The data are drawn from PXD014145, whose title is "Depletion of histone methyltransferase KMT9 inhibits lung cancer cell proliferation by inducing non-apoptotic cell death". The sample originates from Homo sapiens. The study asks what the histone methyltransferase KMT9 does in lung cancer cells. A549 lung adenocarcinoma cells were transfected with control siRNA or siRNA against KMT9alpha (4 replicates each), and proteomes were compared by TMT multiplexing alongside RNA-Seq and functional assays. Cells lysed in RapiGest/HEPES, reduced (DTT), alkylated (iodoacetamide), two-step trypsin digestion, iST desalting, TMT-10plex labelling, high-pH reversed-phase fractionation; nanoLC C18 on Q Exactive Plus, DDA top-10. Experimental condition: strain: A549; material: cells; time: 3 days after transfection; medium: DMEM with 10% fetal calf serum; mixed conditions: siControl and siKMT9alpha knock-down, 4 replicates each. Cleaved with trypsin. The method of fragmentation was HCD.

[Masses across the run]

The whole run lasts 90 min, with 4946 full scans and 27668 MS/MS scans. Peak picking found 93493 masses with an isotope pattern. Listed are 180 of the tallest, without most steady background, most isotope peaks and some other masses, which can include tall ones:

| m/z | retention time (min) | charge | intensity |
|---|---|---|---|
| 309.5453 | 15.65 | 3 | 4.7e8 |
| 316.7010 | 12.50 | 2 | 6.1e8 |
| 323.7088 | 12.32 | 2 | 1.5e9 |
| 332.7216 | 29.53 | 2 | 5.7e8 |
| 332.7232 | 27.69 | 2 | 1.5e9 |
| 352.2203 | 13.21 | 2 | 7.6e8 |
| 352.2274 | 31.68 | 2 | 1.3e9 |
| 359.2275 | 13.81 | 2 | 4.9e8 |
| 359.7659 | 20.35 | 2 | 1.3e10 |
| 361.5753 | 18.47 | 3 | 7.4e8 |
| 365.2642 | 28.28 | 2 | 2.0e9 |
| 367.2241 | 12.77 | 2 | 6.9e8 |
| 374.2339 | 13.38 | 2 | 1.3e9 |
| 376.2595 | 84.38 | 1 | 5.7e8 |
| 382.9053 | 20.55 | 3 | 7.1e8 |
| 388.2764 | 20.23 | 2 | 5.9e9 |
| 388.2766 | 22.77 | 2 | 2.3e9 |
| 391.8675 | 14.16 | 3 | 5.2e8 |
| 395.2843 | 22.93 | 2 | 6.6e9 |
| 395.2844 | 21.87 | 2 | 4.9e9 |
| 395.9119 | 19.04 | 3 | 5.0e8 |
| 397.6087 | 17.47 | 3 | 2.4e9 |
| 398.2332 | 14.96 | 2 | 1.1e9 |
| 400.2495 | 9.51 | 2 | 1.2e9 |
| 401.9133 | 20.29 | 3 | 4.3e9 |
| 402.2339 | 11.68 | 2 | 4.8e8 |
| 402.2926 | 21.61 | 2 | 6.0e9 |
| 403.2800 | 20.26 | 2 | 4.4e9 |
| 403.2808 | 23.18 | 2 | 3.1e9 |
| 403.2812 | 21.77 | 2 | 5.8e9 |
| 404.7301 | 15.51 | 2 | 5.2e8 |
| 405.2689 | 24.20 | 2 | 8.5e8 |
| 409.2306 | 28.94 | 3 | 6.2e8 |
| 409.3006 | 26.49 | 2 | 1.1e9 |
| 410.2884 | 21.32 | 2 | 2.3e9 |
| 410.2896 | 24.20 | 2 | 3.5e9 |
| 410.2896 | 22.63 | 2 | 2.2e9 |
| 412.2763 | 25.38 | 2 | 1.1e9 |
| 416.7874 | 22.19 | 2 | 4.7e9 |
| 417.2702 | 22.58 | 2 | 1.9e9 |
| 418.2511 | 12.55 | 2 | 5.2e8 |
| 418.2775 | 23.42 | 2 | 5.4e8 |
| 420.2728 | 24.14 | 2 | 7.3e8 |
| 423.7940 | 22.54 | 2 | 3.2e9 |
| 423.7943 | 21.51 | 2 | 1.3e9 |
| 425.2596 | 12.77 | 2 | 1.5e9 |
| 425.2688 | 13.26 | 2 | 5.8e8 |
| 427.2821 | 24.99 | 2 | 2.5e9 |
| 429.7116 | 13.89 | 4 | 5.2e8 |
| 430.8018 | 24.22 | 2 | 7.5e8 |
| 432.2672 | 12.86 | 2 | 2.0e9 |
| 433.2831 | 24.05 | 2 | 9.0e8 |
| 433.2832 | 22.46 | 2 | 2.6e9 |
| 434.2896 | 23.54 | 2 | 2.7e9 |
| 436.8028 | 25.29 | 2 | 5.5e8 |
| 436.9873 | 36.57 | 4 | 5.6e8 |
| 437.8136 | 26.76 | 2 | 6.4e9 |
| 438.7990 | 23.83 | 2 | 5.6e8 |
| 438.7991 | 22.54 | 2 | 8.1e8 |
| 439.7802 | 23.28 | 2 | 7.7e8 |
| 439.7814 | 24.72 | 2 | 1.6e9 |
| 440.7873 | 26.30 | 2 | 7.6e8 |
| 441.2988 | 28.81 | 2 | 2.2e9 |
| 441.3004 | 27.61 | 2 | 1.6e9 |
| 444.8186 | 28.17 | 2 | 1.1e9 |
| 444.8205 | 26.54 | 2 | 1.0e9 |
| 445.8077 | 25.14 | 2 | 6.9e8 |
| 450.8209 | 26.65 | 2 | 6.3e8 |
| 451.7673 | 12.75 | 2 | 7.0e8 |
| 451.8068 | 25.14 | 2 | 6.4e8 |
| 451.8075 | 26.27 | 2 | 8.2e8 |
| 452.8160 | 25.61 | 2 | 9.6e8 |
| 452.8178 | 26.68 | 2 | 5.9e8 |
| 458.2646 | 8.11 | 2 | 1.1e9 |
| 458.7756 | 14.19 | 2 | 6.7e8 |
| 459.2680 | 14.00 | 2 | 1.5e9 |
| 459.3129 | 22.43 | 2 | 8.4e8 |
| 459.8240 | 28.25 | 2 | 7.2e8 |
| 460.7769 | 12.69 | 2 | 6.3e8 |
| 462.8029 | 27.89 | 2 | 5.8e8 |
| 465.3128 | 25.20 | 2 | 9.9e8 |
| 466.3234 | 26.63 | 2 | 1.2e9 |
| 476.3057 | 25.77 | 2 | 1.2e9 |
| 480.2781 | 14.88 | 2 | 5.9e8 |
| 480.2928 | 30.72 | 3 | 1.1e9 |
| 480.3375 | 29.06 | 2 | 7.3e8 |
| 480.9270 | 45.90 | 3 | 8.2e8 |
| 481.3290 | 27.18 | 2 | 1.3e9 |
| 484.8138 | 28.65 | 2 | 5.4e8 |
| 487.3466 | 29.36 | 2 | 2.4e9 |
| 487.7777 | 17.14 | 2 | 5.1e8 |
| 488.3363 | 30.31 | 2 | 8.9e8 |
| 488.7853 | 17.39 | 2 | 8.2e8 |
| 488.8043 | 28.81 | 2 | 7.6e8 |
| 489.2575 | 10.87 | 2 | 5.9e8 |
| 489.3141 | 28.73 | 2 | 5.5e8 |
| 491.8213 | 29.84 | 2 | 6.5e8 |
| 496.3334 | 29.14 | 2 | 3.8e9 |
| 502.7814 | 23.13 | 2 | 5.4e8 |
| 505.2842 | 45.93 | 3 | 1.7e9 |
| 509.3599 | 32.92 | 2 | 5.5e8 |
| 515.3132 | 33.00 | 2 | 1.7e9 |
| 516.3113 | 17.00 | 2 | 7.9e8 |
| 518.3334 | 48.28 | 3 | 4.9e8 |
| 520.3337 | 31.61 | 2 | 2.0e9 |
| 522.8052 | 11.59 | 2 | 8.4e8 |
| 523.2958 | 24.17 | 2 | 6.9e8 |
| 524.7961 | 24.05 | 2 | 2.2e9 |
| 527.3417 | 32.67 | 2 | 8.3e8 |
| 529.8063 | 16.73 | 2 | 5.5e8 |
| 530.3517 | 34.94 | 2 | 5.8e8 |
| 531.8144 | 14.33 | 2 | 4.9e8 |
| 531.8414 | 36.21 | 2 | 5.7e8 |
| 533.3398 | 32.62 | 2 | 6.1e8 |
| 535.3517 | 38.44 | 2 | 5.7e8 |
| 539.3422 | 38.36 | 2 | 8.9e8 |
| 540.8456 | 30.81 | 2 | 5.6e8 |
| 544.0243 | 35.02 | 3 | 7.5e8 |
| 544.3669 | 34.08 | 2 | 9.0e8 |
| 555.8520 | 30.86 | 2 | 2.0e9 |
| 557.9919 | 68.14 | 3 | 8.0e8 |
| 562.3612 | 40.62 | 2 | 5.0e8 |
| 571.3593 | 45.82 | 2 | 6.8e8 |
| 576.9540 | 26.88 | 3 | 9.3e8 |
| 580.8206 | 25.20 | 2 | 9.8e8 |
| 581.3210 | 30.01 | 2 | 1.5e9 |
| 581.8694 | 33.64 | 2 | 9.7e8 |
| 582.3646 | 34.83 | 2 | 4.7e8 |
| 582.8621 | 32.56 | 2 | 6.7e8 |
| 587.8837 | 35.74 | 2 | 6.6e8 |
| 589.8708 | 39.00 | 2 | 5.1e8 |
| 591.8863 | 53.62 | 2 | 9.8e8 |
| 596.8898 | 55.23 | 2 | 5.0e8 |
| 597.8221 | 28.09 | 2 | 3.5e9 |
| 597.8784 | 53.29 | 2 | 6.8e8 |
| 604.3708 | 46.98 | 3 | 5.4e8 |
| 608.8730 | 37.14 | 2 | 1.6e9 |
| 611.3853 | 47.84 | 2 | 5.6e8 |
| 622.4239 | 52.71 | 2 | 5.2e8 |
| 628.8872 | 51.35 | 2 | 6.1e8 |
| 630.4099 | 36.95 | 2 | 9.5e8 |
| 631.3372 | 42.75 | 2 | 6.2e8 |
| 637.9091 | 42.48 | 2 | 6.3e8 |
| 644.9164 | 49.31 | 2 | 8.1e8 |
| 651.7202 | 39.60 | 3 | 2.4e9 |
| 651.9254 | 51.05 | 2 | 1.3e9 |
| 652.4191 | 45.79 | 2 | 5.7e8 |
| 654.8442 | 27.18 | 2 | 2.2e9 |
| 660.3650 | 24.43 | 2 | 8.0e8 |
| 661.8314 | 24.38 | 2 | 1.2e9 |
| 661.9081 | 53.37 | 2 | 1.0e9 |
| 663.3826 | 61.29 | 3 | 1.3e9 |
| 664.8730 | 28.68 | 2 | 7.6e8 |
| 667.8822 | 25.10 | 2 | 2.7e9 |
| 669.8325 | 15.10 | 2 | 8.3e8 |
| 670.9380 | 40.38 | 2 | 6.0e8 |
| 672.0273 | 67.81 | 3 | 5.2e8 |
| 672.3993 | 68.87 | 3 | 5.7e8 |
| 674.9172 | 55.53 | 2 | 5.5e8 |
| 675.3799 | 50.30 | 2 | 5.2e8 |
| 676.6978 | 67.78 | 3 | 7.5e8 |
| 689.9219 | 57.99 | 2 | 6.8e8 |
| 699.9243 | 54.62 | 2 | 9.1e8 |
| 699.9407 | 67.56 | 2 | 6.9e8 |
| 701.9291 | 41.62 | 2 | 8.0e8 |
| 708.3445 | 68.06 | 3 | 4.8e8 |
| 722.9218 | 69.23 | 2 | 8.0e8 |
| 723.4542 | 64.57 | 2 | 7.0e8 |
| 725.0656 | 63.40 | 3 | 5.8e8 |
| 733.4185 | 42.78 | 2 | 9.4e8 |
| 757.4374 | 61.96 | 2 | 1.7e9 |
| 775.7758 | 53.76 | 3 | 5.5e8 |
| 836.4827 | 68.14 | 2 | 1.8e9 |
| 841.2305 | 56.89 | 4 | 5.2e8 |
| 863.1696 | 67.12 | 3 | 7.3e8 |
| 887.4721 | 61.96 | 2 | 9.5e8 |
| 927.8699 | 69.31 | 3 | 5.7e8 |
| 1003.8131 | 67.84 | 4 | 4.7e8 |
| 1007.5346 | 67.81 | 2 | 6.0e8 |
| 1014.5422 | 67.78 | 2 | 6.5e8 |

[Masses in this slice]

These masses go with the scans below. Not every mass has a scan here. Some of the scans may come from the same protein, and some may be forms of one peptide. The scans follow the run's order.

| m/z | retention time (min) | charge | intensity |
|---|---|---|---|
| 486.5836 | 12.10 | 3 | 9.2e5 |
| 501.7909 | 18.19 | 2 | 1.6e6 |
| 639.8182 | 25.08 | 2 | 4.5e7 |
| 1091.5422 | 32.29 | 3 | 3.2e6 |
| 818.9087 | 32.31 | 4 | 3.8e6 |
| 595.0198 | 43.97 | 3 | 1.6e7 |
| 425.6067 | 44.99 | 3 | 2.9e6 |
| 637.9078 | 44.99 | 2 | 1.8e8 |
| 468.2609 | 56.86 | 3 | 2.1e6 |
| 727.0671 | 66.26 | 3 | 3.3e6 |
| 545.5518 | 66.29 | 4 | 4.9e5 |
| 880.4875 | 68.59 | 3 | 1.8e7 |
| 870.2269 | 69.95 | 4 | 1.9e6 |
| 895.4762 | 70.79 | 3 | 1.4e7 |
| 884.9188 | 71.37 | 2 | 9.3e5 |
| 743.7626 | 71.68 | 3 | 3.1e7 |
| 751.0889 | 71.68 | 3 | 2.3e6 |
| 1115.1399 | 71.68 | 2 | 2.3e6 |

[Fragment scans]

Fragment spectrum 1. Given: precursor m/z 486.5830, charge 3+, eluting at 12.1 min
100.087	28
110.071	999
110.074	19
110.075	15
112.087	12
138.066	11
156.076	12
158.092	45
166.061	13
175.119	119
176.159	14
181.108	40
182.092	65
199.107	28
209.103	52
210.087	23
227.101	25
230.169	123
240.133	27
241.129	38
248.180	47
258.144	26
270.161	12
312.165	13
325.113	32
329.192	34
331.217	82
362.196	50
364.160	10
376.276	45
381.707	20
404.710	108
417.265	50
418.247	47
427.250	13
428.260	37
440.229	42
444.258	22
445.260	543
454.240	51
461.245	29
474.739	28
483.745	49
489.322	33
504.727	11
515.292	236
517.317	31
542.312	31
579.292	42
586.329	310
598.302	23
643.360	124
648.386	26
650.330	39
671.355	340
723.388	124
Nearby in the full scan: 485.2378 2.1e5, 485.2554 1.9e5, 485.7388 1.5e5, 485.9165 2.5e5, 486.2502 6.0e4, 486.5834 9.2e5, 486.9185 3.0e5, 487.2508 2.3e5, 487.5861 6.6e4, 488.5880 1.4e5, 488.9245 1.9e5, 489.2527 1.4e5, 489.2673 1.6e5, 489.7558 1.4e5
Peak assignments: 175.12 y1, 579.29 y5, 650.33 y6, 331.22 b1, 445.26 b2, 542.31 b3, 671.36 b4, 404.71 b5++, 440.23 b6++, 483.75 b7++, 158.09 y1-NH3, 329.19 y3-CH4SO, 428.26 y4-CH4SO, 515.29 y5-CH4SO, 586.33 y6-CH4SO, 723.39 y7-CH4SO, 427.25 b2-H2O, 474.74 b7-H2O++, 417.27 a2, 643.36 a4, 181.11 int. HA-CO, 199.11 int. PE-CO, 209.10 int. HA, 227.10 int. PE, 240.13 int. ASV-H2O, 258.14 int. ASV, 364.16 int. PEH, 110.07 imm H, 112.09 imm R-NH3, 230.17 tag ion
Rank 1: (+229.16)-TNPEHASVAM(+15.99)R (0.99)
Source protein: RNA-binding protein 3 (RBM3, P98179)

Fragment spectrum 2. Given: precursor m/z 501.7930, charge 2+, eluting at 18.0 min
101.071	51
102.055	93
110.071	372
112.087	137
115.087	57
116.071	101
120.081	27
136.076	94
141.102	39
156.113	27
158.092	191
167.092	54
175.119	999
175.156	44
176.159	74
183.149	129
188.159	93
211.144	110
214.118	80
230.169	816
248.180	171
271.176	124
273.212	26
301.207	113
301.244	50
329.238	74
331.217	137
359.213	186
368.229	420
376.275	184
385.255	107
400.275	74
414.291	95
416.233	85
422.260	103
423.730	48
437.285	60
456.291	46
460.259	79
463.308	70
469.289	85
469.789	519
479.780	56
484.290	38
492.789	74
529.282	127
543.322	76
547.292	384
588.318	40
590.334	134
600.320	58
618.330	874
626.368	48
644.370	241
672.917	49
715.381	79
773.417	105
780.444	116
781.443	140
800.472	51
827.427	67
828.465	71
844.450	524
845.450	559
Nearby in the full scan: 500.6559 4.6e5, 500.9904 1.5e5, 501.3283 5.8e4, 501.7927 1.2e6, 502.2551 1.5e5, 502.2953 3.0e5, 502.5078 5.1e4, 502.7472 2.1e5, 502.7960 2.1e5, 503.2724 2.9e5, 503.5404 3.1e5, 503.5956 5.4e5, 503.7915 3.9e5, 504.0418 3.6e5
Peak assignments: 175.12 y1, 385.26 y3, 456.29 y4, 543.32 y5, 644.37 y6, 359.21 b1, 460.26 b2, 547.29 b3, 618.33 b4, 715.38 b5, 828.47 b6, 158.09 y1-NH3, 271.18 y2-NH3, 368.23 y3-NH3, 626.37 y6-H2O, 529.28 b3-H2O, 600.32 b4-H2O, 331.22 a1, 590.33 a4, 800.47 a6, 492.79 prec-H2O++, 183.15 int. PL-CO, 211.14 int. PL, 102.06 imm E, 112.09 imm R-NH3, 230.17 tag ion
Rank 1: (+229.16)-ETSAPLR (0.99)
Source protein: Serine/threonine-protein kinase ULK1 (ULK1, O75385)

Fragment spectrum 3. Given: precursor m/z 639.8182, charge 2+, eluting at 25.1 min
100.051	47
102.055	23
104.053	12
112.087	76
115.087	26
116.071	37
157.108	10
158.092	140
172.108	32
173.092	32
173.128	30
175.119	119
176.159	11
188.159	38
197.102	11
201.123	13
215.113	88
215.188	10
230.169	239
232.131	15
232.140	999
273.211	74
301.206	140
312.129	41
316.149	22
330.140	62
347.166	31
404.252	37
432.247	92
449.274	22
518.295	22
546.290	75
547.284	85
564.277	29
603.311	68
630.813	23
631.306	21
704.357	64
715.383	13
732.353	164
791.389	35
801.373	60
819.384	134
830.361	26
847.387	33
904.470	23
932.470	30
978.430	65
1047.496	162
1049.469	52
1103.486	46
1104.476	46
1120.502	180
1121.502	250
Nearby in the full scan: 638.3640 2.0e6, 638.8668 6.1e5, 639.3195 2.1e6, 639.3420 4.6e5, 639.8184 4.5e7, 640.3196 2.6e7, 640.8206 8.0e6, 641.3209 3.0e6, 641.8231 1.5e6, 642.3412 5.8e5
Peak assignments: 175.12 y1, 232.14 y2, 347.17 y3, 547.28 y5, 847.39 y8, 978.43 y9, 301.21 b1, 432.25 b2, 546.29 b3, 603.31 b4, 732.35 b5, 819.38 b6, 932.47 b7, 1047.50 b8, 157.11 y1-H2O, 158.09 y1-NH3, 215.11 y2-NH3, 330.14 y3-NH3, 830.36 y8-NH3, 801.37 b6-H2O, 273.21 a1, 404.25 a2, 518.30 a3, 704.36 a5, 791.39 a6, 904.47 a7, 630.81 prec-H2O++, 631.31 prec-NH3++, 173.13 int. SL-CO, 201.12 int. SL, 316.15 int. SLD, 102.06 imm E, 104.05 imm M, 112.09 imm R-NH3, 230.17 tag ion
Rank 1: (+229.16)-AMNGESLDGR (0.99)
Source protein: RNA-binding protein 3 (RBM3, P98179)

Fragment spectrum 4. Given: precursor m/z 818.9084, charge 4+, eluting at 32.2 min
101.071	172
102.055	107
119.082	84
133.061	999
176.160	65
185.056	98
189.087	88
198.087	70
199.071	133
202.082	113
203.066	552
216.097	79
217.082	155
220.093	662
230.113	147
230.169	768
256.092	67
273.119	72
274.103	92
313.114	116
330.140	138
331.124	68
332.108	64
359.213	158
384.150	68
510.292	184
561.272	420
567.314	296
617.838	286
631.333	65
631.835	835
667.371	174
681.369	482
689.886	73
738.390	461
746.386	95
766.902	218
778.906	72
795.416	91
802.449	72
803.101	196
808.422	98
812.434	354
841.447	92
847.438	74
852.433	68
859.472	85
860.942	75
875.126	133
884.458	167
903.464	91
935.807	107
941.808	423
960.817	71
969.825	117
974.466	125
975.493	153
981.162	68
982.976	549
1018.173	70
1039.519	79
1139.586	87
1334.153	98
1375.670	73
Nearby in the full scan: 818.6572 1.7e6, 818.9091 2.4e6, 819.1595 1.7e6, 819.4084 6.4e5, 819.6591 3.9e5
Peak assignments: 133.06 y1, 220.09 y2, 359.21 b1, 561.27 b3, 510.29 b5++, 567.31 b6++, 631.84 b7++, 681.37 b8++, 738.39 b9++, 766.90 b10++, 860.94 b12++, 982.98 b14++, 1039.52 b15++, 812.43 b16+++, 841.45 b17+++, 884.46 b18+++, 903.46 b19+++, 941.81 b20+++, 975.49 b21+++, 1018.17 b22+++, 202.08 y2-H2O, 203.07 y2-NH3, 330.14 y3-H2O, 331.12 y3-NH3, 808.42 b11-H2O++, 852.43 b12-NH3++, 974.47 b14-NH3++, 189.09 int. TS, 198.09 int. QS-H2O, 199.07 int. DT-H2O, 216.10 int. QS, 217.08 int. DT, 230.11 int. TQ, 256.09 int. SEG-H2O, 273.12 int. NGT, 274.10 int. SEG, 332.11 int. SED, 101.07 imm Q, 102.06 imm E, 230.17 tag ion
Rank 1: (+229.16)-ESDTK(+229.16)NEVNGTSEDIK(+229.16)SEGDTQSN as its M+1 isotope (0.99)
Source protein: Luc7-like protein 3 (LUC7L3, O95232)

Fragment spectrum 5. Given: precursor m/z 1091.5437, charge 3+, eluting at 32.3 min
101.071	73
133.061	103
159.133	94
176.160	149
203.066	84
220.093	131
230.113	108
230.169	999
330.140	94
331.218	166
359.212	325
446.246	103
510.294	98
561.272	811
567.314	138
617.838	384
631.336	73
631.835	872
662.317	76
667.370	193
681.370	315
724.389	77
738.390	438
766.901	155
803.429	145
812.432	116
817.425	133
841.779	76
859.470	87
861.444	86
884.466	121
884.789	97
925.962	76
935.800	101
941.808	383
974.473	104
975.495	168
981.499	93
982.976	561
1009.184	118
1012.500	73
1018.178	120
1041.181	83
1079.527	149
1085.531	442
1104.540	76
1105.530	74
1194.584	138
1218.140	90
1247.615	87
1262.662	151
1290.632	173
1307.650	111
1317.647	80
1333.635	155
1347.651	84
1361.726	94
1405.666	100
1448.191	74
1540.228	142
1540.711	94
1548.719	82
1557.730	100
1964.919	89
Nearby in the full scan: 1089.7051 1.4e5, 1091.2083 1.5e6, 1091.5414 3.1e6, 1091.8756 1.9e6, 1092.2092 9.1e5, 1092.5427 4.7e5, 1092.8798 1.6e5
Peak assignments: 133.06 y1, 220.09 y2, 1194.58 y9, 359.21 b1, 446.25 b2, 561.27 b3, 662.32 b4, 510.29 b5++, 567.31 b6++, 1262.66 b7, 631.84 b7++, 1361.73 b8, 681.37 b8++, 738.39 b9++, 766.90 b10++, 817.43 b11++, 982.98 b14++, 1218.14 b16++, 203.07 y2-NH3, 330.14 y3-H2O, 1290.63 y10-NH3, 1405.67 y11-NH3, 1347.65 y21-NH3++, 1448.19 y23-H2O++, 331.22 a1, 1085.53 prec-NH3+++, 230.11 int. TQ, 101.07 imm Q, 230.17 tag ion
Rank 1: (+229.16)-ESDTK(+229.16)NEVNGTSEDIK(+229.16)SEGDTQSN as its M+1 isotope (0.99)
Source protein: Luc7-like protein 3 (LUC7L3, O95232)

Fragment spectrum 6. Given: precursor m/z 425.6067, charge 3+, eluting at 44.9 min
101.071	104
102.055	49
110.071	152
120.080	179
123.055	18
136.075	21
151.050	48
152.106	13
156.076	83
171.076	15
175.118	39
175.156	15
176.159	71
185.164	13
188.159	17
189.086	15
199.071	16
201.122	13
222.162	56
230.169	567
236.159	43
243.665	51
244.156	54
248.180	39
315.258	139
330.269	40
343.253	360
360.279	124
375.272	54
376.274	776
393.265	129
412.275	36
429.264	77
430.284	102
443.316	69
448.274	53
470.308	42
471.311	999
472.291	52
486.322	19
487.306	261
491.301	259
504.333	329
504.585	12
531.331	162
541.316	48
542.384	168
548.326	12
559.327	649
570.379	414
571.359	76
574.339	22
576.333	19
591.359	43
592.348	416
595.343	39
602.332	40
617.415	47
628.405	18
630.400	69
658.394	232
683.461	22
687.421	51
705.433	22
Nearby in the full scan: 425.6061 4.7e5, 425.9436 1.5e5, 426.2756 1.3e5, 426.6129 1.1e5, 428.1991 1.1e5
Peak assignments: 376.27 y1, 491.30 y2, 592.35 y3, 705.43 y4, 343.25 b1, 471.31 b2, 570.38 b3, 683.46 b4, 574.34 y3-H2O, 687.42 y4-H2O, 315.26 a1, 443.32 a2, 542.38 a3, 101.07 imm Q, 230.17 tag ion
Rank 1: (+229.16)-IQVLTDK(+229.16) (0.90) or (+229.16)-LQVLTDK(+229.16) (0.10)
The I/L forms fit the peaks equally well.
Source protein: Luc7-like protein 3 (LUC7L3, O95232) (or a close relative)

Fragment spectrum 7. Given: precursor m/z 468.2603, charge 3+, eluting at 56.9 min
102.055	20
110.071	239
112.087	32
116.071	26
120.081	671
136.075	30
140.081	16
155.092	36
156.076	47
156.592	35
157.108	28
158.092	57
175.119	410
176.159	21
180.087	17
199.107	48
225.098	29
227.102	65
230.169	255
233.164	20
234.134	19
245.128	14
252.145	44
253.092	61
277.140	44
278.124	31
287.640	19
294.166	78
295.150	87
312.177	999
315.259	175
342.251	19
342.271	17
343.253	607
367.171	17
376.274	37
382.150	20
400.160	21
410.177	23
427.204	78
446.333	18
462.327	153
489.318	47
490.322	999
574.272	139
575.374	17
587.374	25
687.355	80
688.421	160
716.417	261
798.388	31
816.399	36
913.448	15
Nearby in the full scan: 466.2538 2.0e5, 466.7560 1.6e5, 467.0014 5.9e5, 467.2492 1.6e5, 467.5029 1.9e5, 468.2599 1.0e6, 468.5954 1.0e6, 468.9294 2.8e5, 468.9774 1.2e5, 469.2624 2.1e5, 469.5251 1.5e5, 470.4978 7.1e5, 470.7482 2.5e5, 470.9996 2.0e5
Peak assignments: 175.12 y1, 312.18 y2, 156.59 y2++, 427.20 y3, 574.27 y4, 287.64 y4++, 687.36 y5, 816.40 y6, 913.45 y7, 343.25 b1, 490.32 b2, 587.37 b3, 716.42 b4, 157.11 y1-H2O, 158.09 y1-NH3, 294.17 y2-H2O, 295.15 y2-NH3, 410.18 y3-NH3, 798.39 y6-H2O, 315.26 a1, 462.33 a2, 688.42 a4, 199.11 int. PE-CO, 225.10 int. DH-CO, 227.10 int. PE, 245.13 int. FP, 253.09 int. DH, 400.16 int. FDH, 102.06 imm E, 110.07 imm H, 112.09 imm R-NH3, 120.08 imm F, 230.17 tag ion
Rank 1: (+229.16)-LFPELFDHR (0.99)
Source protein: BEN domain-containing protein 3 (BEND3, Q5T5X7)

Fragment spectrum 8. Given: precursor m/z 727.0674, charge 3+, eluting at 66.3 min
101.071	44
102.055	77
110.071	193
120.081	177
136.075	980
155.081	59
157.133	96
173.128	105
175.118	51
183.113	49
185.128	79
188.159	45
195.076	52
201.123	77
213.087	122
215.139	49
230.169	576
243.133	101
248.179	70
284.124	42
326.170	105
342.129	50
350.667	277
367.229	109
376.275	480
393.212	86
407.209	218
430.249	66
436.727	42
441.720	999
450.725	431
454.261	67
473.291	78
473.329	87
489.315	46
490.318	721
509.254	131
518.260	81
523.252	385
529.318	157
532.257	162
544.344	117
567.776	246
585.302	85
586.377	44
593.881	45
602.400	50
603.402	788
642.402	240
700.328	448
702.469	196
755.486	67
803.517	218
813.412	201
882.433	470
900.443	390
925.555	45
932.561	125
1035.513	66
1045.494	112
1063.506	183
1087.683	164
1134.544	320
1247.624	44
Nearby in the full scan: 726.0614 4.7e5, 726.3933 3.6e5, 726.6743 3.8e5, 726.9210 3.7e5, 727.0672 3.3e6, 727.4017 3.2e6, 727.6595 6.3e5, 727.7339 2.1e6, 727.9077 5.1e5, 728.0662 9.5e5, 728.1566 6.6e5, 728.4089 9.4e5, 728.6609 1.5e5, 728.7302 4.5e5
Peak assignments: 376.28 y1, 490.32 y2, 603.40 y3, 702.47 y4, 803.52 y5, 932.56 y6, 367.23 b1, 454.26 b2, 585.30 b3, 700.33 b4, 350.67 b4++, 813.41 b5, 407.21 b5++, 900.44 b6, 450.73 b6++, 1063.51 b7, 532.26 b7++, 1134.54 b8, 567.78 b8++, 1247.62 b9, 473.29 y2-NH3, 586.38 y3-NH3, 882.43 b6-H2O, 441.72 b6-H2O++, 1045.49 b7-H2O, 523.25 b7-H2O++, 1035.51 a7, 157.13 int. AL-CO, 173.13 int. LS-CO, 183.11 int. LS-H2O, 185.13 int. AL, 201.12 int. LS, 215.14 int. LE-CO, 243.13 int. LE, 102.06 imm E, 110.07 imm H, 136.08 imm Y, 230.17 tag ion
Rank 1: (+229.16)-HSMDLSYALETVLNK(+229.16) (0.99)
Source protein: Protein AAR2 homolog (AAR2, Q9Y312)

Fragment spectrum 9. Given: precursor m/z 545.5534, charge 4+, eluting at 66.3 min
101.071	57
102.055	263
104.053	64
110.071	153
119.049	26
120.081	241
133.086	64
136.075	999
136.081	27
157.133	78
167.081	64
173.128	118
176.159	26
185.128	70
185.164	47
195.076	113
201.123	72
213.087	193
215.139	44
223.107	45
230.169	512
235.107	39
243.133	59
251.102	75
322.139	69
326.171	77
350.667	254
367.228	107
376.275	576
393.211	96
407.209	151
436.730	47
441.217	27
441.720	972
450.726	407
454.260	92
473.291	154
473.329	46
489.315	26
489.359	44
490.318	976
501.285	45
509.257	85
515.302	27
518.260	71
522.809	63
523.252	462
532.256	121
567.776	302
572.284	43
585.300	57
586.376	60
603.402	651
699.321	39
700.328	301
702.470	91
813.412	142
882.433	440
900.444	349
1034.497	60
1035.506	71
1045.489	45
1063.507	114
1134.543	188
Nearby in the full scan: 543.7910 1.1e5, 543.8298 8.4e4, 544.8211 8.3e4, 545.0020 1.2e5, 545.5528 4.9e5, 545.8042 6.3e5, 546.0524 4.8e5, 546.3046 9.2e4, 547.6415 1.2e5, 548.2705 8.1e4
The same neutral mass as scan 8, in a different charge state and at about the same time. Shared peaks include scan 8's b7, b7++, b8, b8++, y1, y2, y3 and y4.
Peak assignments: 376.28 y1, 490.32 y2, 603.40 y3, 702.47 y4, 367.23 b1, 454.26 b2, 585.30 b3, 700.33 b4, 350.67 b4++, 813.41 b5, 407.21 b5++, 900.44 b6, 450.73 b6++, 1063.51 b7, 532.26 b7++, 1134.54 b8, 567.78 b8++, 473.29 y2-NH3, 586.38 y3-NH3, 882.43 b6-H2O, 441.72 b6-H2O++, 1045.49 b7-H2O, 523.25 b7-H2O++, 1035.51 a7, 157.13 int. AL-CO, 173.13 int. LS-CO, 185.13 int. AL, 201.12 int. LS, 215.14 int. LE-CO, 223.11 int. SY-CO, 235.11 int. YA, 243.13 int. LE, 251.10 int. SY, 322.14 int. SYA, 102.06 imm E, 104.05 imm M, 110.07 imm H, 136.08 imm Y, 230.17 tag ion
Rank 1: (+229.16)-HSMDLSYALETVLNK(+229.16) (0.99)
Source protein: Protein AAR2 homolog (AAR2, Q9Y312)

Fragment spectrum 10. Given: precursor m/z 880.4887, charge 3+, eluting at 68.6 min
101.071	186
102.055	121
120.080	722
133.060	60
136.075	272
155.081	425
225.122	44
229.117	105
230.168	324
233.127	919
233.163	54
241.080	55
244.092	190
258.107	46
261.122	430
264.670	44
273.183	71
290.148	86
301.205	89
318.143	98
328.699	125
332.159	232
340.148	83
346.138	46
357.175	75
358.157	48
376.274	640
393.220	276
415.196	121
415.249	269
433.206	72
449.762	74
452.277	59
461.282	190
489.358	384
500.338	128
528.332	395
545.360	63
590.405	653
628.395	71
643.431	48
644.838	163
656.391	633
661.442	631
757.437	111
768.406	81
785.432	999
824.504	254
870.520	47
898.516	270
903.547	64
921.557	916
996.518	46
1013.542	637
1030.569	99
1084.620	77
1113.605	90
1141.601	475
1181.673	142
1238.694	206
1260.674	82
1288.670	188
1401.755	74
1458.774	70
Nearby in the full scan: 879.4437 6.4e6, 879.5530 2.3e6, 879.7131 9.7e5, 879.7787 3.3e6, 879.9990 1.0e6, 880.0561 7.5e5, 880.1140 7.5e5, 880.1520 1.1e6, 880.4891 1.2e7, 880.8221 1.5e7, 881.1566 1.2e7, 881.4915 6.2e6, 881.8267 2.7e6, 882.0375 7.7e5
Peak assignments: 376.27 y1, 489.36 y2, 590.41 y3, 661.44 y4, 824.50 y5, 921.56 y6, 461.28 y6++, 1084.62 y7, 1181.67 y8, 1238.69 y9, 301.21 b1, 415.25 b2, 528.33 b3, 656.39 b4, 785.43 b5, 898.52 b6, 1013.54 b7, 1141.60 b8, 1288.67 b9, 1401.76 b10, 1458.77 b11, 643.43 y4-H2O, 903.55 y6-H2O, 452.28 y6-H2O++, 768.41 b5-NH3, 996.52 b7-NH3, 500.34 a3, 628.40 a4, 757.44 a5, 870.52 a6, 1113.61 a8, 1260.67 a9, 155.08 int. GP, 229.12 int. LD, 233.13 int. PY-CO, 244.09 int. DQ, 258.11 int. QE, 261.12 int. PY, 318.14 int. GPY, 332.16 int. PYA, 340.15 int. ELD-H2O, 357.18 int. LDQ, 358.16 int. ELD, 415.20 int. GPYP, 433.21 int. PYAT, 101.07 imm Q, 102.06 imm E, 120.08 imm F, 136.08 imm Y, 230.17 tag ion
Rank 1: (+229.16)-ANLQELDQFLGPYPYATLK(+229.16) (0.99)
Source protein: Protein AAR2 homolog (AAR2, Q9Y312)

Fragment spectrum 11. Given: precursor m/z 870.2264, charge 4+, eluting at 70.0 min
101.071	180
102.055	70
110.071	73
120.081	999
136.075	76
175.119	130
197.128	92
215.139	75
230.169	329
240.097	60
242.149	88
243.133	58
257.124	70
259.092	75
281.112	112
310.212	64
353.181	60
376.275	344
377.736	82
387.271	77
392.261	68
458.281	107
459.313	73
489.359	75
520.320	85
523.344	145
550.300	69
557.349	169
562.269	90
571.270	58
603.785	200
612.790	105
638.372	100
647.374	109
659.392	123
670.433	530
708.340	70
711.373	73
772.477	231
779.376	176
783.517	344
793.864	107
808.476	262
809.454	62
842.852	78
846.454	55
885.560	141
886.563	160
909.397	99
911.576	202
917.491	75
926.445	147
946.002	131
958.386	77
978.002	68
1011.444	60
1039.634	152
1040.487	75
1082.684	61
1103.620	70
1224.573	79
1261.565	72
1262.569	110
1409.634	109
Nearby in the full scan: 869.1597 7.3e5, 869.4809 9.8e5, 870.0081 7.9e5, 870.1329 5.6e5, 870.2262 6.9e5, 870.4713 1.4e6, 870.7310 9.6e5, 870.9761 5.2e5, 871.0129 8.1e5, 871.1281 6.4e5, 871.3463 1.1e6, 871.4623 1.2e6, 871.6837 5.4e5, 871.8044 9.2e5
Peak assignments: 376.28 y1, 711.37 y4, 978.00 y14++, 458.28 b2, 557.35 b3, 670.43 b4, 783.52 b5, 911.58 b6, 1039.63 b7, 459.31 y2-CH4SO, 647.37 y4-CH4SO, 946.00 y14-CH4SO++, 257.12 int. AQG, 101.07 imm Q, 102.06 imm E, 230.17 tag ion
Rank 1: (+229.16)-IDVLLQQIEELGSEGK(+229.16)VEEAQGMM(+15.99)K(+229.16) (0.45) or (+229.16)-IDVLLQQIEELGSEGK(+229.16)VEEAQGM(+15.99)MK(+229.16) (0.40)
Positional isomers that this scan does not fully resolve.
Source protein: Luc7-like protein 3 (LUC7L3, O95232)
Probably mixed in: (+229.16)-QTVTLLLTVFGEDDQSQDVLR/3 at m/z 869.47, with 175.12 y1, 387.27 y3, 659.39 b4, 772.48 b5, 885.56 b6, 1261.57 y11

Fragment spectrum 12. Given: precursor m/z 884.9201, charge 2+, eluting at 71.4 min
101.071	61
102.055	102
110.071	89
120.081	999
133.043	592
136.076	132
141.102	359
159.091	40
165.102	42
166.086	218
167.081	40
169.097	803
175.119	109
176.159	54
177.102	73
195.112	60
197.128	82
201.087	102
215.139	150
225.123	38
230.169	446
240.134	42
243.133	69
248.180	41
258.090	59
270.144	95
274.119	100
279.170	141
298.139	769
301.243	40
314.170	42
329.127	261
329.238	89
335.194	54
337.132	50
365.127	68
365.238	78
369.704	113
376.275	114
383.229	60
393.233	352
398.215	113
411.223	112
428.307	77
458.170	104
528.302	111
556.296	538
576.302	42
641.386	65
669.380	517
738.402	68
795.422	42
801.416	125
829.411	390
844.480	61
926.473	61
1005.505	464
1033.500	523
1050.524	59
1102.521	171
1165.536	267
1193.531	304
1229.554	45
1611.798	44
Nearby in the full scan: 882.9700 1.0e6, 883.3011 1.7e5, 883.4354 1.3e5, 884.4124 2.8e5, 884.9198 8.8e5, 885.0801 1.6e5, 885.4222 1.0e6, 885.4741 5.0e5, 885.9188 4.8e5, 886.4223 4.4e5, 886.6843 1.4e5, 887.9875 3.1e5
Peak assignments: 166.09 y1, 279.17 y2, 576.30 y5, 393.23 b1, 556.30 b2, 669.38 b3, 829.41 b4, 1033.50 b6, 1193.53 b7, 365.24 a1, 528.30 a2, 641.39 a3, 801.42 a4, 1005.51 a6, 1165.54 a7, 298.14 int. PAE, 314.17 int. AEL, 329.13 int. C(+57.02)PA, 365.13 int. C(+57.02)GF, 411.22 int. PAEL, 458.17 int. C(+57.02)PAE, 102.06 imm E, 120.08 imm F, 133.04 imm C(cam), 136.08 imm Y, 230.17 tag ion
Rank 1: (+229.16)-YYLC(+57.02)GFC(+57.02)PAELF (0.99)
Source protein: Luc7-like protein 3 (LUC7L3, O95232)

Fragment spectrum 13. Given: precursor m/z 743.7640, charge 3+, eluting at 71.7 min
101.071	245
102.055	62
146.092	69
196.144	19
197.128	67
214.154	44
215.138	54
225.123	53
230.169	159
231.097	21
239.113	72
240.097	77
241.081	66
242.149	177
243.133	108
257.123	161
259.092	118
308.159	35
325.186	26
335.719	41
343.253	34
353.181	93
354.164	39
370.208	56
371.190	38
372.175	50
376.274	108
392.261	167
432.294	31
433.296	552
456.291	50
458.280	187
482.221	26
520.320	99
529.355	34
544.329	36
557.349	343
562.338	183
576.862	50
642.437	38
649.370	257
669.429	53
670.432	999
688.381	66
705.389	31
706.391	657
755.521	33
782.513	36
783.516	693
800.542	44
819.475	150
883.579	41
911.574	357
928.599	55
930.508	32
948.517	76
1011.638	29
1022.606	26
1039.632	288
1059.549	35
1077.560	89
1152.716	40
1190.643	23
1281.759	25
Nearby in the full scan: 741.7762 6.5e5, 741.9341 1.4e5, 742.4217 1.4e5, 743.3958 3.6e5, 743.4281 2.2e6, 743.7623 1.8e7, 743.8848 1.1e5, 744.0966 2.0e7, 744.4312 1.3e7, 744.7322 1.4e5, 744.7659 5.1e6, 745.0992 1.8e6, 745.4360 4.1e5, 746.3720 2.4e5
Peak assignments: 376.27 y1, 433.30 y2, 562.34 y3, 649.37 y4, 325.19 y4++, 706.39 y5, 819.48 y6, 948.52 y7, 1077.56 y8, 1190.64 y9, 343.25 b1, 458.28 b2, 557.35 b3, 670.43 b4, 783.52 b5, 911.57 b6, 1039.63 b7, 1152.72 b8, 1281.76 b9, 544.33 y3-H2O, 688.38 y5-H2O, 930.51 y7-H2O, 1059.55 y8-H2O, 1022.61 b7-NH3, 529.36 a3, 642.44 a4, 755.52 a5, 883.58 a6, 1011.64 a7, 214.15 int. LQ-CO, 215.14 int. IE-CO, 225.12 int. IE-H2O, 231.10 int. EE-CO, 241.08 int. EE-H2O, 242.15 int. LQ, 243.13 int. IE, 257.12 int. QQ, 259.09 int. EE, 353.18 int. QIE-H2O, 354.16 int. IEE-H2O, 370.21 int. LQQ, 371.19 int. QIE, 372.18 int. IEE, 101.07 imm Q, 102.06 imm E, 230.17 tag ion
Rank 1: (+229.16)-IDVLLQQIEELGSEGK(+229.16) (0.99)
Source protein: Luc7-like protein 3 (LUC7L3, O95232)

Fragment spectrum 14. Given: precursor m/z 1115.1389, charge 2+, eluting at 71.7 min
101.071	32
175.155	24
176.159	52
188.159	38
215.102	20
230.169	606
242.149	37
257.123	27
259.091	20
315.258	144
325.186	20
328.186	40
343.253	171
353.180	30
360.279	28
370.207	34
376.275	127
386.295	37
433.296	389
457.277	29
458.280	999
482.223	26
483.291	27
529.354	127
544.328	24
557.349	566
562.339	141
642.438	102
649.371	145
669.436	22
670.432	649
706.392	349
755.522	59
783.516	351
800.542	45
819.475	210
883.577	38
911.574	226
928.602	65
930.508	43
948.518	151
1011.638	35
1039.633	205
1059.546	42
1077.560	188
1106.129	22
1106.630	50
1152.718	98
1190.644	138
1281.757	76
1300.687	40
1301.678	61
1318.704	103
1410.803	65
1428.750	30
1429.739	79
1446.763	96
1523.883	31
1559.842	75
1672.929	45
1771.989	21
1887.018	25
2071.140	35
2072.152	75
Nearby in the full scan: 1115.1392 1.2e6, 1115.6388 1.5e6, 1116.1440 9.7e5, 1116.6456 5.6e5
The same neutral mass as scan 13, at another charge and at about the same time. Recurring here: that scan's y2, y3, y4, y5, y6, y7, y8 and y9.
Peak assignments: 376.28 y1, 433.30 y2, 562.34 y3, 649.37 y4, 706.39 y5, 819.48 y6, 948.52 y7, 1077.56 y8, 1190.64 y9, 1318.70 y10, 1446.76 y11, 1559.84 y12, 1672.93 y13, 1771.99 y14, 1887.02 y15, 343.25 b1, 458.28 b2, 557.35 b3, 670.43 b4, 783.52 b5, 911.57 b6, 1039.63 b7, 1152.72 b8, 1281.76 b9, 1410.80 b10, 1523.88 b11, 544.33 y3-H2O, 930.51 y7-H2O, 1059.55 y8-H2O, 1300.69 y10-H2O, 1301.68 y10-NH3, 1428.75 y11-H2O, 1429.74 y11-NH3, 315.26 a1, 529.35 a3, 642.44 a4, 755.52 a5, 883.58 a6, 1011.64 a7, 1106.13 prec-H2O++, 1106.63 prec-NH3++, 215.10 int. DV, 242.15 int. LQ, 257.12 int. QQ, 259.09 int. EE, 328.19 int. DVL, 370.21 int. LQQ, 483.29 int. LLQQ, 101.07 imm Q, 230.17 tag ion
Rank 1: (+229.16)-IDVLLQQIEELGSEGK(+229.16) (0.99)
Source protein: Luc7-like protein 3 (LUC7L3, O95232)

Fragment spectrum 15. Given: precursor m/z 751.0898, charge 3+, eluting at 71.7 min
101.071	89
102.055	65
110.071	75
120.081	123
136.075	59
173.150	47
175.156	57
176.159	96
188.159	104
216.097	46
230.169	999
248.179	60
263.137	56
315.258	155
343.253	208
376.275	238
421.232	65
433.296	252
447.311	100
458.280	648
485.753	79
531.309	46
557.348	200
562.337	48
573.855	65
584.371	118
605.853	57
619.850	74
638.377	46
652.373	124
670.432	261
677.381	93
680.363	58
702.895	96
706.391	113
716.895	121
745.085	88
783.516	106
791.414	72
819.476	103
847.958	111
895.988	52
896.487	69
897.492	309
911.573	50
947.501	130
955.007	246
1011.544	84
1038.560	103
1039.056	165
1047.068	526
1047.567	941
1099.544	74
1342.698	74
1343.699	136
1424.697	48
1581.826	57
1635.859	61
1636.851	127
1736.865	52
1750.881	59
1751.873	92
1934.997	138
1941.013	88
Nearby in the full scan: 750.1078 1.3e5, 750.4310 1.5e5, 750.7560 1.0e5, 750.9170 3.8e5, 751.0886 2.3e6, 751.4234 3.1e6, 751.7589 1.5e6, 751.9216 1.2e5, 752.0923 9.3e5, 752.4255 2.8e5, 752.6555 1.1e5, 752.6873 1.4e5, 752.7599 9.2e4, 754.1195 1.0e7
Relative to scan 13, this peptide measures about 21.98 Da heavier. The peaks in common include that scan's b4, b5, b6, y1, y2, y3, y5 and y6. Moved by the same mass: that scan's y8 to 1099.54.
Peak assignments: 376.28 y1, 433.30 y2, 562.34 y3, 706.39 y5, 819.48 y6, 485.75 y7++, 1099.54 y8, 1581.83 y12, 791.41 y12++, 847.96 y13++, 897.49 y14++, 955.01 y15++, 343.25 b1, 458.28 b2, 557.35 b3, 670.43 b4, 783.52 b5, 911.57 b6, 315.26 a1, 745.09 prec-H2O+++, 101.07 imm Q, 102.06 imm E, 230.17 tag ion
Rank 1: (+229.16)-IDVLLQQIEELGSEGK(+229.16) plus a sodium ion in place of a proton (+21.982 Da), site not determined (0.90)
Source protein: Luc7-like protein 3 (LUC7L3, O95232)

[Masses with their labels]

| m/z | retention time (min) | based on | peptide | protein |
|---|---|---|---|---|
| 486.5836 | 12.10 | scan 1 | (+229.16)-TNPEHASVAM(+15.99)R | RBM3 |
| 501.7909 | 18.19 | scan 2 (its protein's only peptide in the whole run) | (+229.16)-ETSAPLR | ULK1 (rests on one peptide) |
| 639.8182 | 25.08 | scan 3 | (+229.16)-AMNGESLDGR | RBM3 |
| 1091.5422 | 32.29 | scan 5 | (+229.16)-ESDTK(+229.16)NEVNGTSEDIK(+229.16)SEGDTQSN as its M+1 isotope | LUC7L3 |
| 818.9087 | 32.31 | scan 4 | (+229.16)-ESDTK(+229.16)NEVNGTSEDIK(+229.16)SEGDTQSN as its M+1 isotope | LUC7L3 |
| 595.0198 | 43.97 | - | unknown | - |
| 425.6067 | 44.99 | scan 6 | (+229.16)-IQVLTDK(+229.16) | LUC7L3 (or a close relative) |
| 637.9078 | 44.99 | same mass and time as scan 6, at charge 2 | (+229.16)-IQVLTDK(+229.16) | LUC7L3 (or a close relative) |
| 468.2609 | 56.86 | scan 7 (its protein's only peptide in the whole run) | (+229.16)-LFPELFDHR | BEND3 (rests on one peptide) |
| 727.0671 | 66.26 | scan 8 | (+229.16)-HSMDLSYALETVLNK(+229.16) | AAR2 |
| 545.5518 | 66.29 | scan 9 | (+229.16)-HSMDLSYALETVLNK(+229.16) | AAR2 |
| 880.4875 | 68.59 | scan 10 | (+229.16)-ANLQELDQFLGPYPYATLK(+229.16) | AAR2 |
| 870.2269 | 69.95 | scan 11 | (+229.16)-IDVLLQQIEELGSEGK(+229.16)VEEAQGMM(+15.99)K(+229.16) (site uncertain) | LUC7L3 |
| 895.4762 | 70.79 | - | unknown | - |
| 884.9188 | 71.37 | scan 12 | (+229.16)-YYLC(+57.02)GFC(+57.02)PAELF | LUC7L3 |
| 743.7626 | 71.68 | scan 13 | (+229.16)-IDVLLQQIEELGSEGK(+229.16) | LUC7L3 |
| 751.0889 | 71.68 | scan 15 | (+229.16)-IDVLLQQIEELGSEGK(+229.16) + a sodium ion in place of a proton (+21.982 Da) (site open) | LUC7L3 |
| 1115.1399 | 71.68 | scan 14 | (+229.16)-IDVLLQQIEELGSEGK(+229.16) | LUC7L3 |

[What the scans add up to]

- Scans 1 and 3: 2 peptides of RNA-binding protein 3 (RBM3, P98179). These scans cover residues 55-75 of its 157 residues.
- Scans 4, 5, 6, 11, 12, 13, 14 and 15: 5 peptides of Luc7-like protein 3 (LUC7L3, O95232). These scans cover residues 37-48, 129-160 and 409-432 of its 432 residues. 1 of the peptides could also come from a close relative.
- Scans 8, 9 and 10: 2 peptides of Protein AAR2 homolog (AAR2, Q9Y312). These scans cover residues 113-131 and 228-242 of its 384 residues.